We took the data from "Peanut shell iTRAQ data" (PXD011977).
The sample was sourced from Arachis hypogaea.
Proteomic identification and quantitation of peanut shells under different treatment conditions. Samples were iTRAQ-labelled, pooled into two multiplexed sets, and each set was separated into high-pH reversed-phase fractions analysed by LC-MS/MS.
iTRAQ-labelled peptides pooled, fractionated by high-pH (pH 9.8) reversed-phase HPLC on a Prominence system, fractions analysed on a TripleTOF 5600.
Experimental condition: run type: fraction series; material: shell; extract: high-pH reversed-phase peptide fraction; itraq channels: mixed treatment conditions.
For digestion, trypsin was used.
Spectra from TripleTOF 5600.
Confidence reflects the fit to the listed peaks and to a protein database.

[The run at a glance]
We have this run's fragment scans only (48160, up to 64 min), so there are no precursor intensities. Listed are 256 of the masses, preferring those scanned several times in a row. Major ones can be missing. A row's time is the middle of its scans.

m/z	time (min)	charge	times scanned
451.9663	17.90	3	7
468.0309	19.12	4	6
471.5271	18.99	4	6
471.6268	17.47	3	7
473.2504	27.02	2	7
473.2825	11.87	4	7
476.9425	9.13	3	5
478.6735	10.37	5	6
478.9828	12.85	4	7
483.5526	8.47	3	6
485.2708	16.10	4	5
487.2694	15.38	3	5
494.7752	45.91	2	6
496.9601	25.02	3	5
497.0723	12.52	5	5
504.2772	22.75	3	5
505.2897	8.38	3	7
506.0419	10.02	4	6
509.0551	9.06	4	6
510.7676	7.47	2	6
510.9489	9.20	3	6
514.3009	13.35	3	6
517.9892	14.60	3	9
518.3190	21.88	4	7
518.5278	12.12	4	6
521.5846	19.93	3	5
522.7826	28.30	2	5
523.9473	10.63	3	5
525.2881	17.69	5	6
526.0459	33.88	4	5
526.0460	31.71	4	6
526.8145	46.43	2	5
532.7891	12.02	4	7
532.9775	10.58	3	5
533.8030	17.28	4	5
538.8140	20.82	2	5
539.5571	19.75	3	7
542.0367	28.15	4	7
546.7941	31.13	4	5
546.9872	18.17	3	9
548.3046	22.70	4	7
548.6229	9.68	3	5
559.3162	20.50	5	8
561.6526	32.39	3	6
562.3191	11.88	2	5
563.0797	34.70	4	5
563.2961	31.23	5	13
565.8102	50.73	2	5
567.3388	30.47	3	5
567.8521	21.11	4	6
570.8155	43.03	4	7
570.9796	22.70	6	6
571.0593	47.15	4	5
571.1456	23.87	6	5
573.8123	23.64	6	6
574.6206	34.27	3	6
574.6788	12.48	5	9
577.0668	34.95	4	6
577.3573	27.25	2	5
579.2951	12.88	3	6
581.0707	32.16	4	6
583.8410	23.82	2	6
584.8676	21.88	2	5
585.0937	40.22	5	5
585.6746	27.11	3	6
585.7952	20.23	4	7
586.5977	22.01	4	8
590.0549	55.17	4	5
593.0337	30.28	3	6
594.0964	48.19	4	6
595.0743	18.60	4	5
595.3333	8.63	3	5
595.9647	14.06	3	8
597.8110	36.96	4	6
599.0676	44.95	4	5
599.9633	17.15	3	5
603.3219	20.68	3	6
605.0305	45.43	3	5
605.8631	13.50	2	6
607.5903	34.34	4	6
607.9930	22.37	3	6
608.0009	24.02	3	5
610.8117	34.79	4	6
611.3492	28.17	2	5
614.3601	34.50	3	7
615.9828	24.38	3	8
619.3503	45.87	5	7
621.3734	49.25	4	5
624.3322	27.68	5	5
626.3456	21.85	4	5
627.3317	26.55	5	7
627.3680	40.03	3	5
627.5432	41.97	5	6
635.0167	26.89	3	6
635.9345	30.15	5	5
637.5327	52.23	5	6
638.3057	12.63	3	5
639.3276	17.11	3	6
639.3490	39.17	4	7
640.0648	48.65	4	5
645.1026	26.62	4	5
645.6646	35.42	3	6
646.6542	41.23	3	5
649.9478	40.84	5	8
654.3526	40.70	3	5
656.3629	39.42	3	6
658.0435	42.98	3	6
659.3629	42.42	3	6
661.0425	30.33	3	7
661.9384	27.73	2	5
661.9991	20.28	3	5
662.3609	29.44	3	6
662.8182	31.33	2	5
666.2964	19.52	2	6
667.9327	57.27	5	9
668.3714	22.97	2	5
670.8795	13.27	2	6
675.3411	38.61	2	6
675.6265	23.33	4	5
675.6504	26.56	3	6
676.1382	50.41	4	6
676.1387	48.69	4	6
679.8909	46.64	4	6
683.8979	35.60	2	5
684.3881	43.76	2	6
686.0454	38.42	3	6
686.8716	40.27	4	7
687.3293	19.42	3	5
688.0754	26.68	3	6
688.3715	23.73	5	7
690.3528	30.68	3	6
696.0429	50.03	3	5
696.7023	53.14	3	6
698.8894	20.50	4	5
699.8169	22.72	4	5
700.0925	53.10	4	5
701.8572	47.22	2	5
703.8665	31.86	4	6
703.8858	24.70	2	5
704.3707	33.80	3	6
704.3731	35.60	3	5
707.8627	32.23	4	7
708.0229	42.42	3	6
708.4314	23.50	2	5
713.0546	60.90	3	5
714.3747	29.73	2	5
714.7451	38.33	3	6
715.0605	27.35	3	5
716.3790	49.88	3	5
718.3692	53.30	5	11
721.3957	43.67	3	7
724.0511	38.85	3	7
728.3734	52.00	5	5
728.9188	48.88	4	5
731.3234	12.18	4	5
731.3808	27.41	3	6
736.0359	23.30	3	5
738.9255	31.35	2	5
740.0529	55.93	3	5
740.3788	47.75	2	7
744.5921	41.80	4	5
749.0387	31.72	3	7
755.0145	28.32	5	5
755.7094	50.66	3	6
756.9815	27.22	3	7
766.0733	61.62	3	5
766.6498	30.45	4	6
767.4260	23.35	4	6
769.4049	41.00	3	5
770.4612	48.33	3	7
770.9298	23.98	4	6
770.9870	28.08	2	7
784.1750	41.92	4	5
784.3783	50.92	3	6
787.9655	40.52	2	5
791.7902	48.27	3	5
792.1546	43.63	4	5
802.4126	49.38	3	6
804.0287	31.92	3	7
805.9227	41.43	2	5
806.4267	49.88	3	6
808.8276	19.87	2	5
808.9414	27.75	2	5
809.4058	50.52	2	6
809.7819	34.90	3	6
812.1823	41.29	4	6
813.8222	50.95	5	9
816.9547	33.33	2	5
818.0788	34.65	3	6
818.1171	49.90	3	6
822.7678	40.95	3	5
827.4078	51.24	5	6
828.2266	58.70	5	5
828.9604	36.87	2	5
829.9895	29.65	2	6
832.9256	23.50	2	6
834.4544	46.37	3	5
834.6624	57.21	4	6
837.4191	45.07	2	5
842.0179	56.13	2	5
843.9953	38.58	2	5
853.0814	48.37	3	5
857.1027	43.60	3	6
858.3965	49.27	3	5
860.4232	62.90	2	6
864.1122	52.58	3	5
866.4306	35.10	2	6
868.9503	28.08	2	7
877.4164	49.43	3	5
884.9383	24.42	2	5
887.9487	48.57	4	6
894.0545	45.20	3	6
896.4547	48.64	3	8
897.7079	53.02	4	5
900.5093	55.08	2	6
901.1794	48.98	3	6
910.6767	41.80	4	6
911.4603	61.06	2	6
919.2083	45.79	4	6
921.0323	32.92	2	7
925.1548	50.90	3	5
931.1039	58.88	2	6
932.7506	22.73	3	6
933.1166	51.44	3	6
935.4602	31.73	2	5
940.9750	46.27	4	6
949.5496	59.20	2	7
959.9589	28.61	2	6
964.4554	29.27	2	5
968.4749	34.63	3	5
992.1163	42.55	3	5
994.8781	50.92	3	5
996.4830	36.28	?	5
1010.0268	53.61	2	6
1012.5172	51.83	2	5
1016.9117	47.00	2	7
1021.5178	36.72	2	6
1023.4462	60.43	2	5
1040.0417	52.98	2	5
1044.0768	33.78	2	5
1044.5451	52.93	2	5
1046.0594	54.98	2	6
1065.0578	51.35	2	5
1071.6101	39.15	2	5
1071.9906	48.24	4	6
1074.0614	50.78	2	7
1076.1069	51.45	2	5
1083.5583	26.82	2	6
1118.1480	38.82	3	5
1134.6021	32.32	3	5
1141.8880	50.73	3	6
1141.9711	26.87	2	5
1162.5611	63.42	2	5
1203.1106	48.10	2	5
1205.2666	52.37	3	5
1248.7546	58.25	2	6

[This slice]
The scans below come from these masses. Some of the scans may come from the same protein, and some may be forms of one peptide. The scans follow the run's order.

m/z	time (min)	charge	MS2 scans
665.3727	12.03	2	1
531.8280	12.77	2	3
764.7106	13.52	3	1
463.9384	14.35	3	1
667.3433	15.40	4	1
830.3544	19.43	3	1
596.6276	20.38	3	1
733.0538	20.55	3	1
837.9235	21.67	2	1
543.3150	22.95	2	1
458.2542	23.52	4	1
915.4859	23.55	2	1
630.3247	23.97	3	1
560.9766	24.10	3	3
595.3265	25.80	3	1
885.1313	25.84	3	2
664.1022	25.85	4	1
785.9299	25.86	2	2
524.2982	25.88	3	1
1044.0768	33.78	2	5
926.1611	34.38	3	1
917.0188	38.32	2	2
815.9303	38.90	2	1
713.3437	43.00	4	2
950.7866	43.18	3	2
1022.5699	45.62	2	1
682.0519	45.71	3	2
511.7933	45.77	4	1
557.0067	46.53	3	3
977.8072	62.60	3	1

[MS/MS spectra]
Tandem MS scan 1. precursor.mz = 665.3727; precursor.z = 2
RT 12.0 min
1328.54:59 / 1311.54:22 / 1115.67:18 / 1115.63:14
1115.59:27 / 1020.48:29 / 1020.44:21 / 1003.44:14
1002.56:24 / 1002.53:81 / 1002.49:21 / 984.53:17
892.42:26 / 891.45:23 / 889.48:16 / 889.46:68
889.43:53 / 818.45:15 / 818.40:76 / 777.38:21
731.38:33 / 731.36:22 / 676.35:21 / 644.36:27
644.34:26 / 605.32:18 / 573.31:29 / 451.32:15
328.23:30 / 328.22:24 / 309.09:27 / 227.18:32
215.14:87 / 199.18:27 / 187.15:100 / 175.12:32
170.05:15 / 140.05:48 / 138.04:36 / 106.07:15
Peptide candidates:
#1 TIILASSAGQVNR: very high, 99%
Ion assignments: 175.12 = y1+, 187.15 = a2+, 215.14 = b2+, 328.23 = b3+, 573.31 = y5+, 644.34 = y6+, 731.38 = y7+, 818.40 = y8+, 889.46 = y9+, 984.53 = y10-H2O+, 1002.53 = y10+, 1115.63 = y11+

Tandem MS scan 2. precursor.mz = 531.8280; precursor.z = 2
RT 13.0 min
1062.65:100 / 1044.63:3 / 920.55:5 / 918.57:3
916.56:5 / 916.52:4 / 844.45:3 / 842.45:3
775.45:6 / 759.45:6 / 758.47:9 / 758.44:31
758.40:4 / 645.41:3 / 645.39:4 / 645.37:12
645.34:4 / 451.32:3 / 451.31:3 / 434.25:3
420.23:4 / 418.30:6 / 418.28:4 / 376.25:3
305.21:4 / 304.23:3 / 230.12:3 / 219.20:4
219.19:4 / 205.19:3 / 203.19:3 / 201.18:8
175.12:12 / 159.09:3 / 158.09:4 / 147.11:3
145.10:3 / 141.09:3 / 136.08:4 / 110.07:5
Peptide candidates:
#1 (itraq8)-LGATAGLR: high, 85%
Ion assignments: 158.09 = y1-NH3+, 175.12 = y1+, 418.30 = b1+, 645.37 = y7+, 775.45 = b6+, 1062.65 = precursor+

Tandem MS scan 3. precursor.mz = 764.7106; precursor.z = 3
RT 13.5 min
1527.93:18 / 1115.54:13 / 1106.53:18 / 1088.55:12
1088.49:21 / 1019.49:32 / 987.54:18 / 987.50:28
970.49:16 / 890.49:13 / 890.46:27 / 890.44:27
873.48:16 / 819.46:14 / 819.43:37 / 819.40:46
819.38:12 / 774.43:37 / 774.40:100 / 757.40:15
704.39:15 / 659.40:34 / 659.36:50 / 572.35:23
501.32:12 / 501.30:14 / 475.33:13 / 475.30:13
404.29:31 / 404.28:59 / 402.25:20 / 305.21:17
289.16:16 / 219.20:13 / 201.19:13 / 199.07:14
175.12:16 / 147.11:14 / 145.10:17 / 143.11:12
Peptide candidates:
#1 (itraq8)-VAGGDDAESAQNVN(deam)SAVLNR: high, 90%
Ion assignments: 289.16 = y2+, 402.25 = y3+, 404.28 = b1+, 501.32 = y4+, 572.35 = y5+, 704.39 = b5+, 774.40 = y7+, 819.40 = b6+, 873.48 = y8+, 890.46 = b7+, 970.49 = y9-NH3+, 987.50 = y9+, 1019.49 = b8+, 1106.53 = b9+

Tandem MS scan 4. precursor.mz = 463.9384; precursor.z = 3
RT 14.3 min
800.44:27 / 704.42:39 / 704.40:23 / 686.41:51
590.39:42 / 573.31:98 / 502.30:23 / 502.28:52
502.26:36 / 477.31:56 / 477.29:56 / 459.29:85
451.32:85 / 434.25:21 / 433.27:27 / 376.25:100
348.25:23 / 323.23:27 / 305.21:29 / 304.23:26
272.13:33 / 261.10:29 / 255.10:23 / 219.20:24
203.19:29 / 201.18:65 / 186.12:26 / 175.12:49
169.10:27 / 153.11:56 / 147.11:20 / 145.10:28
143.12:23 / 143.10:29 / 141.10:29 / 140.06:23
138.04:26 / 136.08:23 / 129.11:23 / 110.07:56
Peptide candidates:
#1 (itraq8)-ATINIANVNR: very high, 99%
Ion assignments: 175.12 = y1+, 272.13 = y2-NH3+, 376.25 = b1+, 459.29 = b2-H2O+, 477.31 = b2+, 502.28 = y4+, 573.31 = y5+, 590.39 = b3+, 686.41 = y6+, 704.42 = b4+, 800.44 = y7+

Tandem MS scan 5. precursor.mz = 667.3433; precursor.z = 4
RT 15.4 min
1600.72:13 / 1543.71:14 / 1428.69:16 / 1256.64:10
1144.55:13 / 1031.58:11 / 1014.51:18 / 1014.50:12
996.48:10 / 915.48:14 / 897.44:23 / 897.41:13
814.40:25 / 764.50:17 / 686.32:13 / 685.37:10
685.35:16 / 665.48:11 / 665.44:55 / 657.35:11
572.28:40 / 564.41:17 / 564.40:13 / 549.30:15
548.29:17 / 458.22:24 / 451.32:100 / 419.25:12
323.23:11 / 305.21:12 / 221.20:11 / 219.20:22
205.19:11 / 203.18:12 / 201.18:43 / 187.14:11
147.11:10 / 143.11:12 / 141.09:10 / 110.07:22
Peptide candidates:
#1 (itraq8)-NEHETVELDGN(deam)GSSQVTLK(itraq8): moderate, 70%
#2 (itraq8)-NEHETVELDGNGSSQVTLK(itraq8) as its M+1 isotope: very low, 15%
Ion assignments for the leading candidate: 110.07 = imm(H), 305.21 = tag ion, 419.25 = b1+, 451.32 = y1+, 458.22 = b5++, 564.40 = y2+, 572.28 = b7++, 657.35 = a3+, 665.44 = y3+, 685.35 = b3+, 814.40 = b4+, 897.44 = b5-H2O+, 1014.51 = b6+, 1256.64 = b8+, 1428.69 = b10+, 1543.71 = b11+, 1600.72 = b12+

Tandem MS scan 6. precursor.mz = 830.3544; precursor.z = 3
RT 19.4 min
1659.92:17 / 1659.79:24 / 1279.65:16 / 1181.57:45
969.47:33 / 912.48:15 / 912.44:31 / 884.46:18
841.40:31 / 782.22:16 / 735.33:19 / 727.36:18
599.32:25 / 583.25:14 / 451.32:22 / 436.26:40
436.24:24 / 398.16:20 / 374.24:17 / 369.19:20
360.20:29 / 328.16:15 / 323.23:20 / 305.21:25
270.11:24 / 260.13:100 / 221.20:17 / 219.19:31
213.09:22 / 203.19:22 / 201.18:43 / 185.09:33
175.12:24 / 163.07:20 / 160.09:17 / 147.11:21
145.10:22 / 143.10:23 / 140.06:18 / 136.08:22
Peptide candidates:
#1 (itraq8)-MYQGGAGPDVGGAGAGDDDYAPSG: high, 90%
Ion assignments: 136.08 = imm(Y), 163.07 = y2+, 260.13 = y3+, 305.21 = tag ion, 436.26 = b1+, 599.32 = b2+, 727.36 = b3+, 841.40 = b5+, 884.46 = a6+, 912.44 = b6+, 969.47 = b7+, 1181.57 = b9+

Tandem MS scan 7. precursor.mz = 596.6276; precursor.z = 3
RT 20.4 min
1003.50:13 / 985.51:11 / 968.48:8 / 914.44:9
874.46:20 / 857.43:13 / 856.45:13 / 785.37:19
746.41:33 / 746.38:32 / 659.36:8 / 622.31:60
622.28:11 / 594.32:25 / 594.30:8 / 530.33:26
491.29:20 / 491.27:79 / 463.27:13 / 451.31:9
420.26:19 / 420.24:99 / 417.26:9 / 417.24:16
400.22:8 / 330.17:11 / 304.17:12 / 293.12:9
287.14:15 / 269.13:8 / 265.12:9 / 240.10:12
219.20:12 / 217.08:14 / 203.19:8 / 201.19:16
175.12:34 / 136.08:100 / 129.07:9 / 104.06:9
Peptide candidates:
#1 (itraq8)-DAMYEQSELIER: very high, 99%
Ion assignments: 175.12 = y1+, 217.08 = internal SE, 287.14 = y2-NH3+, 304.17 = y2+, 400.22 = y3-NH3+, 417.24 = y3+, 420.24 = b1+, 491.27 = b2+, 530.33 = y4+, 594.32 = a3+, 622.31 = b3+, 659.36 = y5+, 746.41 = y6+, 785.37 = b4+, 856.45 = y7-H2O+, 857.43 = y7-NH3+, 874.46 = y7+, 914.44 = b5+, 985.51 = y8-H2O+, 1003.50 = y8+

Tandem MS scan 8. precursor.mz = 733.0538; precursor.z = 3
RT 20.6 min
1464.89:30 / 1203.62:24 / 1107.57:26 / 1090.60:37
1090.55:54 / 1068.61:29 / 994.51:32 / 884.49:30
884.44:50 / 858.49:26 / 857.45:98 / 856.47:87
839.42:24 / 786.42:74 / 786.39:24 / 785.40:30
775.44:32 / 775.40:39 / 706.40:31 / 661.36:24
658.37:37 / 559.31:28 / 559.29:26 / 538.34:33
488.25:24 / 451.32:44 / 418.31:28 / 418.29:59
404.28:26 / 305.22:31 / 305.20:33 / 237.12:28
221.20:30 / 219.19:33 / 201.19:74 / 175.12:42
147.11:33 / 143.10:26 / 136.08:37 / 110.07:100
Peptide candidates:
#1 (itraq8)-IQDNLSDLHAQVAANQR: very high, 99%
Ion assignments: 110.07 = imm(H), 418.29 = b1+, 488.25 = y4+, 559.29 = y5+, 658.37 = y6+, 661.36 = b3+, 775.44 = b4+, 786.42 = y7+, 857.45 = y8+, 994.51 = y9+, 1090.55 = b7+, 1203.62 = b8+

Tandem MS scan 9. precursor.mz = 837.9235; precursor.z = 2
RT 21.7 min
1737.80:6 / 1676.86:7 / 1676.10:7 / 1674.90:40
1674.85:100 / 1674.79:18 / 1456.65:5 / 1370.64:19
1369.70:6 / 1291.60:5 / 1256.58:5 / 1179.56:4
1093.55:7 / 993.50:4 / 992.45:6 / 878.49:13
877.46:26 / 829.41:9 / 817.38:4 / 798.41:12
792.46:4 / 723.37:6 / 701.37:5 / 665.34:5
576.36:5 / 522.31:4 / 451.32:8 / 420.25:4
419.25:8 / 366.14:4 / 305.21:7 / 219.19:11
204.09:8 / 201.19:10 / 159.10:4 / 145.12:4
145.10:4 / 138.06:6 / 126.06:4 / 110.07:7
Peptide candidates:
#1 (itraq8)-NYTN(deam)AFHALYR: very low, 35%
Ion assignments: 110.07 = imm(H), 305.21 = tag ion, 419.25 = b1+, 522.31 = y4+, 665.34 = b3-H2O+, 798.41 = b4+, 829.41 = precursor-NH3++, 877.46 = y7+, 1093.55 = y9+, 1256.58 = y10+, 1674.85 = precursor+

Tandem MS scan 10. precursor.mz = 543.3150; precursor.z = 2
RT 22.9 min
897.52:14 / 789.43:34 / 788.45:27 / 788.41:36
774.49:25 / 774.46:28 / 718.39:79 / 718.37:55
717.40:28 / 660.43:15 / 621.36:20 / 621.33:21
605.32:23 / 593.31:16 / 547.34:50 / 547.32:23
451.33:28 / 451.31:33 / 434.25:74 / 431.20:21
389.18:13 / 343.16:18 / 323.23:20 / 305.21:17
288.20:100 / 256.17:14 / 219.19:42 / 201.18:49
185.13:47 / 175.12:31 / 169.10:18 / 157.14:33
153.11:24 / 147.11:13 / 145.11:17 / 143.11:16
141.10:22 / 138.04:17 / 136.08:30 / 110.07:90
Peptide candidates:
#1 LAIAINDLSR: low, 60%
Ion assignments: 157.14 = a2+, 175.12 = y1+, 185.13 = b2+, 717.40 = y6+, 788.41 = y7+

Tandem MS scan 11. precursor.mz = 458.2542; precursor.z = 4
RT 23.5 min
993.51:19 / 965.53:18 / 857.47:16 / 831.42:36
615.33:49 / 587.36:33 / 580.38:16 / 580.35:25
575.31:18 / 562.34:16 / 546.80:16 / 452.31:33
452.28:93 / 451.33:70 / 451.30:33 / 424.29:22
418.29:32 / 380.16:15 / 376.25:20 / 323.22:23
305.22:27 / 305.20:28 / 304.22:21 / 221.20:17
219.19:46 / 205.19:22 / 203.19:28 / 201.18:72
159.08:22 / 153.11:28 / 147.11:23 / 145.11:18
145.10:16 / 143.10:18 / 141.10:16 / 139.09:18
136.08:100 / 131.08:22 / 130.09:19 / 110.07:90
Peptide candidates:
#1 (itraq8)-FYFSATTGAEK(itraq8): high, 90%
Ion assignments: 136.08 = imm(Y), 424.29 = a1+, 451.33 = y1+, 452.28 = b1+, 562.34 = y2-H2O+, 587.36 = a2+, 615.33 = b2+, 831.42 = b4-H2O+

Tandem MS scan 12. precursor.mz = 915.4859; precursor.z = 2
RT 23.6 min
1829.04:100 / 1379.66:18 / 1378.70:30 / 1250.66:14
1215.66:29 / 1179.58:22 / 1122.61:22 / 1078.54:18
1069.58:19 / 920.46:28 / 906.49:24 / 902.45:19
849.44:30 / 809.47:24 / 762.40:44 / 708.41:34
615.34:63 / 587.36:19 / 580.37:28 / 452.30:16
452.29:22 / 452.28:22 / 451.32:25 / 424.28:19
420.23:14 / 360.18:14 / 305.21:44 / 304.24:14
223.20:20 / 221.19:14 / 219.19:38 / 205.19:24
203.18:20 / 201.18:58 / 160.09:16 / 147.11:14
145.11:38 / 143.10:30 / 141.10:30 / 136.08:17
Same neutral mass as scan 11, in a different charge state and at about the same time. Shared peaks include scan 11's b1+, b2+ and y1+.
Peptide candidates:
#1 (itraq8)-FYFSATTGAEK(itraq8): very high, 99%
Ion assignments: 305.21 = tag ion, 424.28 = a1+, 451.32 = y1+, 452.28 = b1+, 580.37 = y2+, 587.36 = a2+, 615.34 = b2+, 708.41 = y4+, 762.40 = b3+, 809.47 = y5+, 849.44 = b4+, 902.45 = b5-H2O+, 906.49 = precursor-H2O++, 920.46 = b5+, 1179.58 = b8+, 1215.66 = y9+, 1378.70 = y10+, 1379.66 = b10+

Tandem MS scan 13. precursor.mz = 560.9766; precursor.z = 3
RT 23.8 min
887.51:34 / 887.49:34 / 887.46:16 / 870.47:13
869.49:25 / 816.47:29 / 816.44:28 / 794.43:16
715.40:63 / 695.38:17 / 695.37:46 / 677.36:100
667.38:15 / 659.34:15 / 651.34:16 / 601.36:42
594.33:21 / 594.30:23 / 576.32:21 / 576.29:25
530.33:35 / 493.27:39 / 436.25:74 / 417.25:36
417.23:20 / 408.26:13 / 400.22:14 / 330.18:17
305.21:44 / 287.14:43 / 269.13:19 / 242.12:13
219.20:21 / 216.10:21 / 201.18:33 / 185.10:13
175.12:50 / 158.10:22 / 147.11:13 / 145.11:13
Peptide candidates:
#1 (itraq8)-MGTTVATNALLER: very high, 99%
Ion assignments: 158.10 = y1-NH3+, 175.12 = y1+, 287.14 = y2-NH3+, 305.21 = tag ion, 400.22 = y3-NH3+, 408.26 = a1+, 417.25 = y3+, 436.25 = b1+, 493.27 = b2+, 530.33 = y4+, 576.32 = b3-H2O+, 594.33 = b3+, 601.36 = y5+, 677.36 = b4-H2O+, 695.37 = b4+, 715.40 = y6+, 794.43 = b5+, 816.47 = y7+, 869.49 = y8-H2O+, 870.47 = y8-NH3+, 887.49 = y8+

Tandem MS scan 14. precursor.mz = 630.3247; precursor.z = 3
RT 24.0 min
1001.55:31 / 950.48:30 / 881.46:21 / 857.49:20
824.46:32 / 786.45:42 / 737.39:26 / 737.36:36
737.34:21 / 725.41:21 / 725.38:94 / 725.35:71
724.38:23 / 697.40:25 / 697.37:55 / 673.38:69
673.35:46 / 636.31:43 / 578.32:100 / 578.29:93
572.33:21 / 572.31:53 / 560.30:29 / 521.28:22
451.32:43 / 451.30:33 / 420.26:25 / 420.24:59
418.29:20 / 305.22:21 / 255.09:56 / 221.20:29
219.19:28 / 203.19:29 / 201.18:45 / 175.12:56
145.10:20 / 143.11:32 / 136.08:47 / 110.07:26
Peptide candidates:
#1 (itraq8)-DTGFVGSALTSNM(ox)IR: very high, 99%
Ion assignments: 175.12 = y1+, 305.22 = tag ion, 420.24 = b1+, 521.28 = b2+, 560.30 = b3-H2O+, 572.31 = y5-CH4SO+, 578.32 = b3+, 636.31 = y5+, 725.38 = b4+, 737.36 = y6+, 786.45 = y7-CH4SO+, 824.46 = b5+, 857.49 = y8-CH4SO+, 881.46 = b6+, 950.48 = b7-H2O+

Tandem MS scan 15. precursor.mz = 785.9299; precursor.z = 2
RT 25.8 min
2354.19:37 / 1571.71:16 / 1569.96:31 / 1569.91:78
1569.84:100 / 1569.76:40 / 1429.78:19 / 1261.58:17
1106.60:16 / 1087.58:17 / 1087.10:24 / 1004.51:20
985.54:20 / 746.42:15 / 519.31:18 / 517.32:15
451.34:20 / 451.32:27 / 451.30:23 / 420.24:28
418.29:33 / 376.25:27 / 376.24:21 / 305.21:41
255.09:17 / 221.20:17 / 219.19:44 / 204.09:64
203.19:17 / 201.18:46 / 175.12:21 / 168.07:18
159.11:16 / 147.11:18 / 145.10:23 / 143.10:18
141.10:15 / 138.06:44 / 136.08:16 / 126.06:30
Peptide candidates:
#1 (itraq8)-DVWNMGLK(itraq8): low, 55%
Ion assignments: 305.21 = tag ion, 420.24 = b1+, 451.32 = y1+, 519.31 = b2+

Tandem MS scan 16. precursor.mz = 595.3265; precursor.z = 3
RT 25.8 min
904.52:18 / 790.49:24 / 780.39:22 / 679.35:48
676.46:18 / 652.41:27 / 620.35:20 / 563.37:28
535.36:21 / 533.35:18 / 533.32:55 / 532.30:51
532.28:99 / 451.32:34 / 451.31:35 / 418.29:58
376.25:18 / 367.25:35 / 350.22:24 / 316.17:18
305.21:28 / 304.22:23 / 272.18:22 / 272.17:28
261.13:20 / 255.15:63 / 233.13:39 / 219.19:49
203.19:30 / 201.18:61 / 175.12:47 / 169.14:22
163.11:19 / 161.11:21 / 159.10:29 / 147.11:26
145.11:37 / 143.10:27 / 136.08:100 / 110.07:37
Peptide candidates:
#1 (itraq8)-LLQDGYSVNTTIR: very low, 30%
Ion assignments: 175.12 = y1+, 305.21 = tag ion, 418.29 = b1+

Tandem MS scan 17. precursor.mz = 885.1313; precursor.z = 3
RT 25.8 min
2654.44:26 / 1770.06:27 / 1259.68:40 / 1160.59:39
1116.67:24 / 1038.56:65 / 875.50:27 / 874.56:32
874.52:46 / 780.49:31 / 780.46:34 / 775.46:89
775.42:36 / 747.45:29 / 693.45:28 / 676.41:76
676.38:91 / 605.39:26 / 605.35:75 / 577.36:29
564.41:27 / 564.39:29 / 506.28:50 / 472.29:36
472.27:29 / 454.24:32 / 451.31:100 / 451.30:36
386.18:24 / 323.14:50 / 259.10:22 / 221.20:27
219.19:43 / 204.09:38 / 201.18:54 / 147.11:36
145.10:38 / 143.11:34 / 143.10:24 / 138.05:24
Peptide candidates:
#1 (itraq8)-SNVAVVGDNVEQVEESEIK(itraq8): very high, 99%
Ion assignments: 451.31 = y1+, 506.28 = b2+, 564.41 = y2+, 577.36 = a3+, 605.35 = b3+, 676.38 = b4+, 676.41 = y3-NH3+, 693.45 = y3+, 775.46 = b5+, 780.49 = y4+, 874.52 = b6+, 1038.56 = y6+, 1160.59 = b9+, 1259.68 = b10+

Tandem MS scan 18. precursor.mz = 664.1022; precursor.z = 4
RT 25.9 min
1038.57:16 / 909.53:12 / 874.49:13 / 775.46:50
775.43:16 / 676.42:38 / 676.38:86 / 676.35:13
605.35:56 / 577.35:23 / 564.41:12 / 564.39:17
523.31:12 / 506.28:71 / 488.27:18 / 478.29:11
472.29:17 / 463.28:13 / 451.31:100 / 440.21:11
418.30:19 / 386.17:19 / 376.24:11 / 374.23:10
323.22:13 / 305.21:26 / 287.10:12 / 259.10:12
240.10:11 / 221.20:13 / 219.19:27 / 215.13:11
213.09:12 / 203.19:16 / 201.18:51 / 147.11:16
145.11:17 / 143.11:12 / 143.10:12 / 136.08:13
Same neutral mass as scan 17, in a different charge state and at about the same time. Shared peaks include that scan's b2+, b3+, b4+, b5+, y1+, y2+ and y6+.
Peptide candidates:
#1 (itraq8)-SNVAVVGDNVEQVEESEIK(itraq8): high, 90%
Ion assignments: 305.21 = tag ion, 386.17 = internal VGDN, 451.31 = y1+, 478.29 = a2+, 488.27 = b2-H2O+, 506.28 = b2+, 564.41 = y2+, 577.35 = a3+, 605.35 = b3+, 676.38 = b4+, 676.42 = y3-NH3+, 775.46 = b5+, 909.53 = y5+, 1038.57 = y6+

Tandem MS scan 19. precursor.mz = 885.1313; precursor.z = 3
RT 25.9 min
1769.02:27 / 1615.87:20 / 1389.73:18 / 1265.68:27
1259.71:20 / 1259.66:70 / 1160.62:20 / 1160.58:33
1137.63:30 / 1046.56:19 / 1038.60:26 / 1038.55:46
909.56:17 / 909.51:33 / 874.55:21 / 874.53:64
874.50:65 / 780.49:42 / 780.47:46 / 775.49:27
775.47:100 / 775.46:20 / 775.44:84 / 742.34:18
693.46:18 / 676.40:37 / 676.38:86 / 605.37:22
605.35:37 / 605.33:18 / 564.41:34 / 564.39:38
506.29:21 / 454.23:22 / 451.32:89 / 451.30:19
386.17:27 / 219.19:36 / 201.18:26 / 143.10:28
Same precursor as scan 17 and at about the same time. Recurring here: that scan's b3+, b5+, b6+, b10+, y1+, y2+, y3+ and y6+.
Peptide candidates:
#1 (itraq8)-SNVAVVGDNVEQVEESEIK(itraq8): very high, 99%
Ion assignments: 386.17 = internal VGDN, 451.32 = y1+, 506.29 = b2+, 564.41 = y2+, 605.35 = b3+, 676.40 = b4+, 693.46 = y3+, 775.46 = b5+, 780.47 = y4+, 874.53 = b6+, 909.51 = y5+, 1038.55 = y6+, 1046.56 = b8+, 1137.63 = y7+, 1160.62 = b9+, 1259.71 = b10+, 1265.68 = y8+, 1615.87 = b13+

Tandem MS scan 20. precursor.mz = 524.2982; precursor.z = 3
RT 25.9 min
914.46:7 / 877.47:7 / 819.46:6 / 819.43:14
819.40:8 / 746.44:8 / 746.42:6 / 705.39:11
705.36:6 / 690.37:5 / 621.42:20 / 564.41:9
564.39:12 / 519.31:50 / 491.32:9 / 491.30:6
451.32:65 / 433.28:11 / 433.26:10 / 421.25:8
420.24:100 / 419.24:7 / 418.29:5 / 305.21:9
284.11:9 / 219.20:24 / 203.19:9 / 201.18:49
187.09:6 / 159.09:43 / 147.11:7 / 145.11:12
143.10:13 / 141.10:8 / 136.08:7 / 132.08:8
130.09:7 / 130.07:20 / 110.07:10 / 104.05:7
Peptide candidates:
#1 (itraq8)-DVWNMGLK(itraq8): very high, 99%
Ion assignments: 104.05 = imm(M), 159.09 = imm(W), 305.21 = tag ion, 420.24 = b1+, 451.32 = y1+, 491.32 = a2+, 519.31 = b2+, 621.42 = y3+, 705.39 = b3+, 819.43 = b4+

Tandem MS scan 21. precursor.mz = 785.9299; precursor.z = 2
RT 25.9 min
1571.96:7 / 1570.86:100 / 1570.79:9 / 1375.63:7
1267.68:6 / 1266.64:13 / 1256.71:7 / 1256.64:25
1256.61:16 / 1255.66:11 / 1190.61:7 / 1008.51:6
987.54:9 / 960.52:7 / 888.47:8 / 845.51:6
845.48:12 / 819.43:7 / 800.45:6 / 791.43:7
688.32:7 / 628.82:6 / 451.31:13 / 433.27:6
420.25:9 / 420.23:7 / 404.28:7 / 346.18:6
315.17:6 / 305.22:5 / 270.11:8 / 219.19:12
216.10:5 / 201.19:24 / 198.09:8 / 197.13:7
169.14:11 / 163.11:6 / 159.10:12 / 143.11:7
The same neutral mass as scan 20, at another charge and at about the same time. Shared peaks include that scan's b1+, b4+ and y1+.
Peptide candidates:
#1 (itraq8)-DVWNMGLK(itraq8): high, 90%
Ion assignments: 420.23 = b1+, 451.31 = y1+, 791.43 = a4+, 819.43 = b4+

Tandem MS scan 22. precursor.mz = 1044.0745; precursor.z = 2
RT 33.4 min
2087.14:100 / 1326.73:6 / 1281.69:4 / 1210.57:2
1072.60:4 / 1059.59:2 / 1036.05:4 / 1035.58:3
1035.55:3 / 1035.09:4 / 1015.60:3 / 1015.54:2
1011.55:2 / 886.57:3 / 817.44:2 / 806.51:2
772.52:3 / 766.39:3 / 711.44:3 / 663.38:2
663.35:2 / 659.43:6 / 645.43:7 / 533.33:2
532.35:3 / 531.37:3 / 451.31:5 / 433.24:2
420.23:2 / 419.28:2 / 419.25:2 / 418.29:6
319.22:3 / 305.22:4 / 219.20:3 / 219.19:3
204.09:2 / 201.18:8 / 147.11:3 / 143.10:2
Peptide candidates:
#1 (itraq8)-LLQFPSADEAPYK(itraq8): high, 90%
Ion assignments: 418.29 = b1+, 451.31 = y1+, 659.43 = b3+, 711.44 = y3+, 806.51 = b4+, 1035.09 = precursor-H2O++, 1035.58 = precursor-NH3++, 1281.69 = y9+

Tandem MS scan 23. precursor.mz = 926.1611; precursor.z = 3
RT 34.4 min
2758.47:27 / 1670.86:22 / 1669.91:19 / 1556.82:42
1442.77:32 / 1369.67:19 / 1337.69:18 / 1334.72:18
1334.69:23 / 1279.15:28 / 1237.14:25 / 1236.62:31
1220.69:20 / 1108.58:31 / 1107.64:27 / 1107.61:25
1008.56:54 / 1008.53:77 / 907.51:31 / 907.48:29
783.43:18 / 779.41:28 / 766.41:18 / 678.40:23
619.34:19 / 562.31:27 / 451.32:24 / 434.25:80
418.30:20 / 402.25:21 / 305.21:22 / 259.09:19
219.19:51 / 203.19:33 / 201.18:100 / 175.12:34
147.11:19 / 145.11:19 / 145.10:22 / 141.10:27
Peptide candidates:
#1 (itraq8)-EQGFK(itraq8)EDNIVTQTYLNLR: very high, 99%
Ion assignments: 175.12 = y1+, 402.25 = y3+, 434.25 = b1+, 562.31 = b2+, 619.34 = b3+, 678.40 = y5+, 766.41 = b4+, 907.51 = y7+, 1008.56 = y8+, 1107.61 = y9+, 1220.69 = y10+, 1334.72 = y11+, 1442.77 = b7+, 1556.82 = b8+, 1669.91 = b9+

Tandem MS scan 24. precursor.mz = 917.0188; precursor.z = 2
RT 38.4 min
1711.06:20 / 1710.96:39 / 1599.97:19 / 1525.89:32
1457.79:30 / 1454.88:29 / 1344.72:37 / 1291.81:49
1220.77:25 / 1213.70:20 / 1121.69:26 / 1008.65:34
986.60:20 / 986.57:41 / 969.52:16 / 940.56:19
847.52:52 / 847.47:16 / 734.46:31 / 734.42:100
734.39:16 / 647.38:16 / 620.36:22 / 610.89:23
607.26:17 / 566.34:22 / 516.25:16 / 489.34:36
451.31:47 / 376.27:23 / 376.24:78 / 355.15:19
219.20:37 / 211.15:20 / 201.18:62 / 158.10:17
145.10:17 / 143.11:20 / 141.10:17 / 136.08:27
Peptide candidates:
#1 (itraq8)-AIMNIAPLAISTTGR: high, 90%
Ion assignments: 376.24 = b1+, 489.34 = b2+, 620.36 = b3+, 734.42 = b4+, 847.52 = b5+, 969.52 = y10-NH3+, 986.57 = y10+, 1213.70 = y12+, 1344.72 = y13+, 1457.79 = y14+

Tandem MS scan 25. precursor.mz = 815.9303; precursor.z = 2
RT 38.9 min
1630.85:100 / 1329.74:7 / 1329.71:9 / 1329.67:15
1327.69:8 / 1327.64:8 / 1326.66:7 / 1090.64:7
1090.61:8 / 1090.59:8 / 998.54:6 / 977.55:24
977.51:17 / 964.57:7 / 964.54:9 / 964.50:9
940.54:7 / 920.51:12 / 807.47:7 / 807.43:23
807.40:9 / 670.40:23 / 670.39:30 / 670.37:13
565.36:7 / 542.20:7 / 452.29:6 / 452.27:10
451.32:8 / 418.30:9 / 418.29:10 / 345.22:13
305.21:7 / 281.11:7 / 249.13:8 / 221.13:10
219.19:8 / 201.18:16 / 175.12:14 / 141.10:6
Peptide candidates:
#1 (itraq8)-GYEVTVENFLR: low, 60%
Ion assignments: 175.12 = y1+, 305.21 = tag ion, 807.43 = precursor-NH3++, 977.55 = y8+, 1326.66 = b9-NH3+

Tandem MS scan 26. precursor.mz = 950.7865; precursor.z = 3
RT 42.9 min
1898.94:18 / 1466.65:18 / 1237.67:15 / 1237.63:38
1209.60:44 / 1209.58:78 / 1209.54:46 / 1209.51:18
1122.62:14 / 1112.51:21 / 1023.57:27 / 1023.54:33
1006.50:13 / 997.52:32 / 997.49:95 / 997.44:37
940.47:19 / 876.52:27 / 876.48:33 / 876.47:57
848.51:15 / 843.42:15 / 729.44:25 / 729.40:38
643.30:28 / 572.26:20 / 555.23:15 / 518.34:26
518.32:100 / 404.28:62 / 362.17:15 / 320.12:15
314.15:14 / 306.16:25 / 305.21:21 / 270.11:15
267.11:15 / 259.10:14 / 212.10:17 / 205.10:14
Peptide candidates:
#1 (itraq8)-VNPNFFVDFGAEPDGPSLAHEMR: very high, 99%
Ion assignments: 212.10 = internal NP, 305.21 = tag ion, 306.16 = y2+, 320.12 = internal DFG, 362.17 = internal FVD, 404.28 = b1+, 518.32 = b2+, 555.23 = y4-NH3+, 572.26 = y4+, 643.30 = y5+, 843.42 = y7+, 876.48 = b5+, 940.47 = y8+, 997.49 = y9+, 1023.57 = b6+, 1112.51 = y10+, 1122.62 = b7+, 1209.58 = y11+, 1237.63 = b8+, 1466.65 = y14+

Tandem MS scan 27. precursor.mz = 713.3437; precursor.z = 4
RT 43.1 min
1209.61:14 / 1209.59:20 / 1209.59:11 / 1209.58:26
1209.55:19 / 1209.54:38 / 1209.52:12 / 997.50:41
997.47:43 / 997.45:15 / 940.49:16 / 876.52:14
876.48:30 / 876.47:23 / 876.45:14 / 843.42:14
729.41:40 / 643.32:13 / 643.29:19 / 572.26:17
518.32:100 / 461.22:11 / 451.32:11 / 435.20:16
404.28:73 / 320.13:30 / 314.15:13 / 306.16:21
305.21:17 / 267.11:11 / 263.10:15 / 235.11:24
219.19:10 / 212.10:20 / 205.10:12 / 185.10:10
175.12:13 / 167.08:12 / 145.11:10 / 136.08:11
The same neutral mass as scan 26, in a different charge state and at about the same time. Shared peaks include scan 26's b2+, b5+, y2+, y4+, y7+, y8+, y9+ and y11+.
Peptide candidates:
#1 (itraq8)-VNPNFFVDFGAEPDGPSLAHEMR: very high, 99%
Ion assignments: 175.12 = y1+, 205.10 = internal FG, 212.10 = internal NP, 263.10 = internal DF, 267.11 = internal HE, 305.21 = tag ion, 306.16 = y2+, 404.28 = b1+, 435.20 = y3+, 518.32 = b2+, 572.26 = y4+, 643.29 = y5+, 729.41 = b4+, 843.42 = y7+, 876.48 = b5+, 940.49 = y8+, 997.50 = y9+, 1209.58 = y11+

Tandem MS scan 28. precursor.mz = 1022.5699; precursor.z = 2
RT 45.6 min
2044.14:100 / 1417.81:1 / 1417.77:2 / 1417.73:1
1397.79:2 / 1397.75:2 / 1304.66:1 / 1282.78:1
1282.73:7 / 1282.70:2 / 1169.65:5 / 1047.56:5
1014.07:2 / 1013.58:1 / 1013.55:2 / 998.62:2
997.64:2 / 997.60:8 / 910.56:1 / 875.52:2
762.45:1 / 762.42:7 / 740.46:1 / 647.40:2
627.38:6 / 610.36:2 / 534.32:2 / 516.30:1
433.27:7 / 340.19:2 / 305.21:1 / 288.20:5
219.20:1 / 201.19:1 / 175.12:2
Peptide candidates:
#1 (itraq8)-QTLDLGDSGLLPLEIR: very high, 99%
Ion assignments: 175.12 = y1+, 288.20 = y2+, 305.21 = tag ion, 340.19 = internal PLE, 433.27 = b1+, 516.30 = b2-H2O+, 534.32 = b2+, 610.36 = y5-NH3+, 627.38 = y5+, 647.40 = b3+, 740.46 = y6+, 762.42 = b4+, 875.52 = b5+, 910.56 = y8+, 997.60 = y9+, 1013.58 = precursor-H2O++, 1014.07 = precursor-NH3++, 1047.56 = b7+, 1169.65 = y11+, 1282.73 = y12+, 1397.75 = y13+, 1417.77 = b11+, 2044.14 = precursor+

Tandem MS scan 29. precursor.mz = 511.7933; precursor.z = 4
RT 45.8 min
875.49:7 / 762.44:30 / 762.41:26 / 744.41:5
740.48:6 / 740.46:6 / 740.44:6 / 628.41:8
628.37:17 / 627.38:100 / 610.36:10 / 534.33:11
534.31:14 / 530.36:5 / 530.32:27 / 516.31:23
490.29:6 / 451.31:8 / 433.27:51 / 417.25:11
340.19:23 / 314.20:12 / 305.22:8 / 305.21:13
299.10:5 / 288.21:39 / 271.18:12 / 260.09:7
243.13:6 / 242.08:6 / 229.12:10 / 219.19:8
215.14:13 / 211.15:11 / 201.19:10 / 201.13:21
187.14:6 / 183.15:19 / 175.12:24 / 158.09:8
The same neutral mass as scan 28, in a different charge state and at about the same time. The peaks in common include scan 28's b1+, b2+, b4+, y1+, y2+, y5+ and y6+.
Peptide candidates:
#1 (itraq8)-QTLDLGDSGLLPLEIR: very high, 99%
Ion assignments: 158.09 = y1-NH3+, 175.12 = y1+, 211.15 = internal LP, 271.18 = y2-NH3+, 288.21 = y2+, 314.20 = y5++, 340.19 = internal PLE, 433.27 = b1+, 516.31 = b2-H2O+, 530.32 = y4+, 534.31 = b2+, 610.36 = y5-NH3+, 627.38 = y5+, 740.46 = y6+, 744.41 = b4-H2O+, 762.44 = b4+

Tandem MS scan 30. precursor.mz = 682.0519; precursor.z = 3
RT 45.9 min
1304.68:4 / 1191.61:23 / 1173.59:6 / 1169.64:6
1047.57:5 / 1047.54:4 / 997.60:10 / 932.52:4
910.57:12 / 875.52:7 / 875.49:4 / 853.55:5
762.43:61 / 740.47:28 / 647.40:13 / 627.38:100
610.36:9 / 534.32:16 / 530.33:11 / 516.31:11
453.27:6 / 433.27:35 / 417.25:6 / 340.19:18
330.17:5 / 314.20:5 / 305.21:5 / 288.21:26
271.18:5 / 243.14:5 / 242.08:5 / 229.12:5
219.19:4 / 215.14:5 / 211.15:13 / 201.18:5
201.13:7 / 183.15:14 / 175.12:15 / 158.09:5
The same neutral mass as scan 28, in a different charge state and at about the same time. Recurring here: that scan's b7+, y1+, y2+, y5+, y6+, y8+, y9+ and y11+.
Peptide candidates:
#1 (itraq8)-QTLDLGDSGLLPLEIR: very high, 99%
Ion assignments: 158.09 = y1-NH3+, 175.12 = y1+, 215.14 = internal TL, 243.14 = internal LE, 271.18 = y2-NH3+, 288.21 = y2+, 305.21 = tag ion, 314.20 = y5++, 340.19 = internal PLE, 417.25 = y3+, 433.27 = b1+, 453.27 = internal LPLE, 516.31 = b2-H2O+, 530.33 = y4+, 534.32 = b2+, 610.36 = y5-NH3+, 627.38 = y5+, 647.40 = b3+, 740.47 = y6+, 762.43 = b4+, 853.55 = y7+, 875.52 = b5+, 910.57 = y8+, 932.52 = b6+, 997.60 = y9+, 1047.57 = b7+, 1169.64 = y11+, 1173.59 = b9-H2O+, 1191.61 = b9+, 1304.68 = b10+

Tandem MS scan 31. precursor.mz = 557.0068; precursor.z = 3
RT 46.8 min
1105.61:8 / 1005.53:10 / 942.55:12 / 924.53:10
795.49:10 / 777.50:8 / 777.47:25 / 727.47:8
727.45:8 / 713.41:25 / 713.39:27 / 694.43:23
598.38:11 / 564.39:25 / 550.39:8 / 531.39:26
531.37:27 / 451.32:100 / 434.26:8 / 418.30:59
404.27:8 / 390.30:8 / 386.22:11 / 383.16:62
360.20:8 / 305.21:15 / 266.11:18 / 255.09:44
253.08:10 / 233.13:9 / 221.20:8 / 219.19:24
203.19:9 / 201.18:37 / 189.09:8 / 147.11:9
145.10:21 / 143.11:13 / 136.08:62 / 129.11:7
Peptide candidates:
#1 (itraq8)-ILYTFYLK(itraq8): very high, 99%
Ion assignments: 136.08 = imm(Y), 390.30 = a1+, 418.30 = b1+, 451.32 = y1+, 531.39 = b2+, 564.39 = y2+, 694.43 = b3+, 727.47 = y3+, 777.47 = b4-H2O+, 795.49 = b4+, 924.53 = b5-H2O+, 942.55 = b5+, 1105.61 = b6+

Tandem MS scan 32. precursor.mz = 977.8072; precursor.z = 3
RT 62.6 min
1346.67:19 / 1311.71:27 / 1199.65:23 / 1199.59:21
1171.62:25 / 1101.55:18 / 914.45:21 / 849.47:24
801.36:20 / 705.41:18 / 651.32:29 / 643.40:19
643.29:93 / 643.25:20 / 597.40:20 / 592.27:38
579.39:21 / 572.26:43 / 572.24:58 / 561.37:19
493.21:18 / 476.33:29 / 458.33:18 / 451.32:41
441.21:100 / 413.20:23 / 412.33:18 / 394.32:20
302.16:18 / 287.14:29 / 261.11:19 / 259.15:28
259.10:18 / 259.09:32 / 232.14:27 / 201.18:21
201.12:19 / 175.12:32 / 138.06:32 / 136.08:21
Peptide candidates:
#1 (ac)-ASTDIRDILTAFSPSLDYFAISTGDGR: high, 90%
Ion assignments: 175.12 = y1+, 232.14 = y2+, 592.27 = y6+, 801.36 = b7+, 914.45 = b8+, 1199.65 = b11+, 1346.67 = b12+

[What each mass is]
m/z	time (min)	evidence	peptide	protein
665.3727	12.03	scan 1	TIILASSAGQVNR	L-ascorbate oxidase (A0A445BRK8)
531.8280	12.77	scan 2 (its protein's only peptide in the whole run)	(itraq8)-LGATAGLR	Apyrase (A0A444YRM9) (rests on one peptide)
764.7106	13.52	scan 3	(itraq8)-VAGGDDAESAQNVN(deam)SAVLNR	AIG1-type G domain-containing protein (A0A444ZX02)
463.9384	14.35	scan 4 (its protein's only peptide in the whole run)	(itraq8)-ATINIANVNR	U3 small nucleolar RNA-associated protein 18 homolog (A0A445C8Z0) (rests on one peptide)
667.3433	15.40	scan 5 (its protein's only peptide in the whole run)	(itraq8)-NEHETVELDGN(deam)GSSQVTLK(itraq8) (uncertain)	PWWP domain-containing protein (A0A444XR19) (rests on one peptide)
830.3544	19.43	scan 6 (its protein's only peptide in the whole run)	(itraq8)-MYQGGAGPDVGGAGAGDDDYAPSG	Heat shock cognate 70 kDa protein (A0A445CQ19) (rests on one peptide)
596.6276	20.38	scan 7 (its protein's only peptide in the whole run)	(itraq8)-DAMYEQSELIER	Nucleoporin NSP1-like C-terminal domain-containing protein (A0A445CV67) (rests on one peptide)
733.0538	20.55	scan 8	(itraq8)-IQDNLSDLHAQVAANQR	a variant or close relative of 5-oxoprolinase (A0A445BAM1)
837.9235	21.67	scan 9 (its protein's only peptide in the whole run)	(itraq8)-NYTN(deam)AFHALYR (only a guess)	Mitochondrial dicarboxylate/tricarboxylate transporter DTC (A0A444XBQ4), if the peptide is right (rests on one peptide)
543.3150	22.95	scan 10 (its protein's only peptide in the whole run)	LAIAINDLSR (uncertain)	Uncharacterized protein (A0A444ZYG1), if the peptide is right (rests on one peptide)
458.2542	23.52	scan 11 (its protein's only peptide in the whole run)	(itraq8)-FYFSATTGAEK(itraq8)	Co-chaperone protein p23 (A0A444XTA9) (rests on one peptide)
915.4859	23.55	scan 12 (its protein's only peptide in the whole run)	(itraq8)-FYFSATTGAEK(itraq8)	Co-chaperone protein p23 (A0A444XTA9) (rests on one peptide)
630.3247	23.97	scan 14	(itraq8)-DTGFVGSALTSNM(ox)IR	Methanethiol oxidase (A0A444ZBQ0)
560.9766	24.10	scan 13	(itraq8)-MGTTVATNALLER	5-oxoprolinase (A0A445BAM1)
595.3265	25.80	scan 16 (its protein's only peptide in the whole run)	(itraq8)-LLQDGYSVNTTIR (only a guess)	NAD-dependent epimerase/dehydratase domain-containing protein (A0A444XA97), if the peptide is right (rests on one peptide)
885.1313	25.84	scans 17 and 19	(itraq8)-SNVAVVGDNVEQVEESEIK(itraq8)	AIG1-type G domain-containing protein (A0A444ZX02)
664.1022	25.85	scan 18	(itraq8)-SNVAVVGDNVEQVEESEIK(itraq8)	AIG1-type G domain-containing protein (A0A444ZX02)
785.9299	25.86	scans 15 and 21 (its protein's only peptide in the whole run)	(itraq8)-DVWNMGLK(itraq8)	Glycosyltransferase (A0A444X8N1) (rests on one peptide)
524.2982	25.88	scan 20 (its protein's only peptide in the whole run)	(itraq8)-DVWNMGLK(itraq8)	Glycosyltransferase (A0A444X8N1) (rests on one peptide)
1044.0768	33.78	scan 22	(itraq8)-LLQFPSADEAPYK(itraq8)	5-oxoprolinase (A0A445BAM1)
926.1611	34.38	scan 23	(itraq8)-EQGFK(itraq8)EDNIVTQTYLNLR	5-oxoprolinase (A0A445BAM1)
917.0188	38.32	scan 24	(itraq8)-AIMNIAPLAISTTGR	DNA replication licensing factor MCM3 (A0A445DM54)
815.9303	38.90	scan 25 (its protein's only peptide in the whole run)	(itraq8)-GYEVTVENFLR (uncertain)	GPI-anchor transamidase (A0A444ZNW8), if the peptide is right (rests on one peptide)
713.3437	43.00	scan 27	(itraq8)-VNPNFFVDFGAEPDGPSLAHEMR	Methanethiol oxidase (A0A444ZBQ0)
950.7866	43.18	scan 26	(itraq8)-VNPNFFVDFGAEPDGPSLAHEMR	Methanethiol oxidase (A0A444ZBQ0)
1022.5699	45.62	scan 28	(itraq8)-QTLDLGDSGLLPLEIR	a variant or close relative of Methanethiol oxidase (A0A444ZBQ0)
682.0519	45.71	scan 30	(itraq8)-QTLDLGDSGLLPLEIR	a variant or close relative of Methanethiol oxidase (A0A444ZBQ0)
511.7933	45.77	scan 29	(itraq8)-QTLDLGDSGLLPLEIR	a variant or close relative of Methanethiol oxidase (A0A444ZBQ0)
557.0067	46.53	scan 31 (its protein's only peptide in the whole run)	(itraq8)-ILYTFYLK(itraq8)	allene-oxide cyclase (A0A444WNM3) (rests on one peptide)
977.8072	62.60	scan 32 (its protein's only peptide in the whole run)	(ac)-ASTDIRDILTAFSPSLDYFAISTGDGR	Small-subunit processome Utp12 domain-containing protein (A0A445AWR4) (rests on one peptide)

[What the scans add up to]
- Scans 3, 17, 18 and 19: 2 peptides of AIG1-type G domain-containing protein (Ahy_B03g063372, A0A444ZX02). These scans cover residues 255-273 and 301-320 of its 1219 residues.
- Scans 8, 13, 22 and 23: 4 peptides of 5-oxoprolinase (Ahy_A10g050848, A0A445BAM1) or of its close relatives.
- Scans 14, 26, 27, 28, 29 and 30: 3 peptides of Methanethiol oxidase (Ahy_B04g069106, A0A444ZBQ0) or of its close relatives.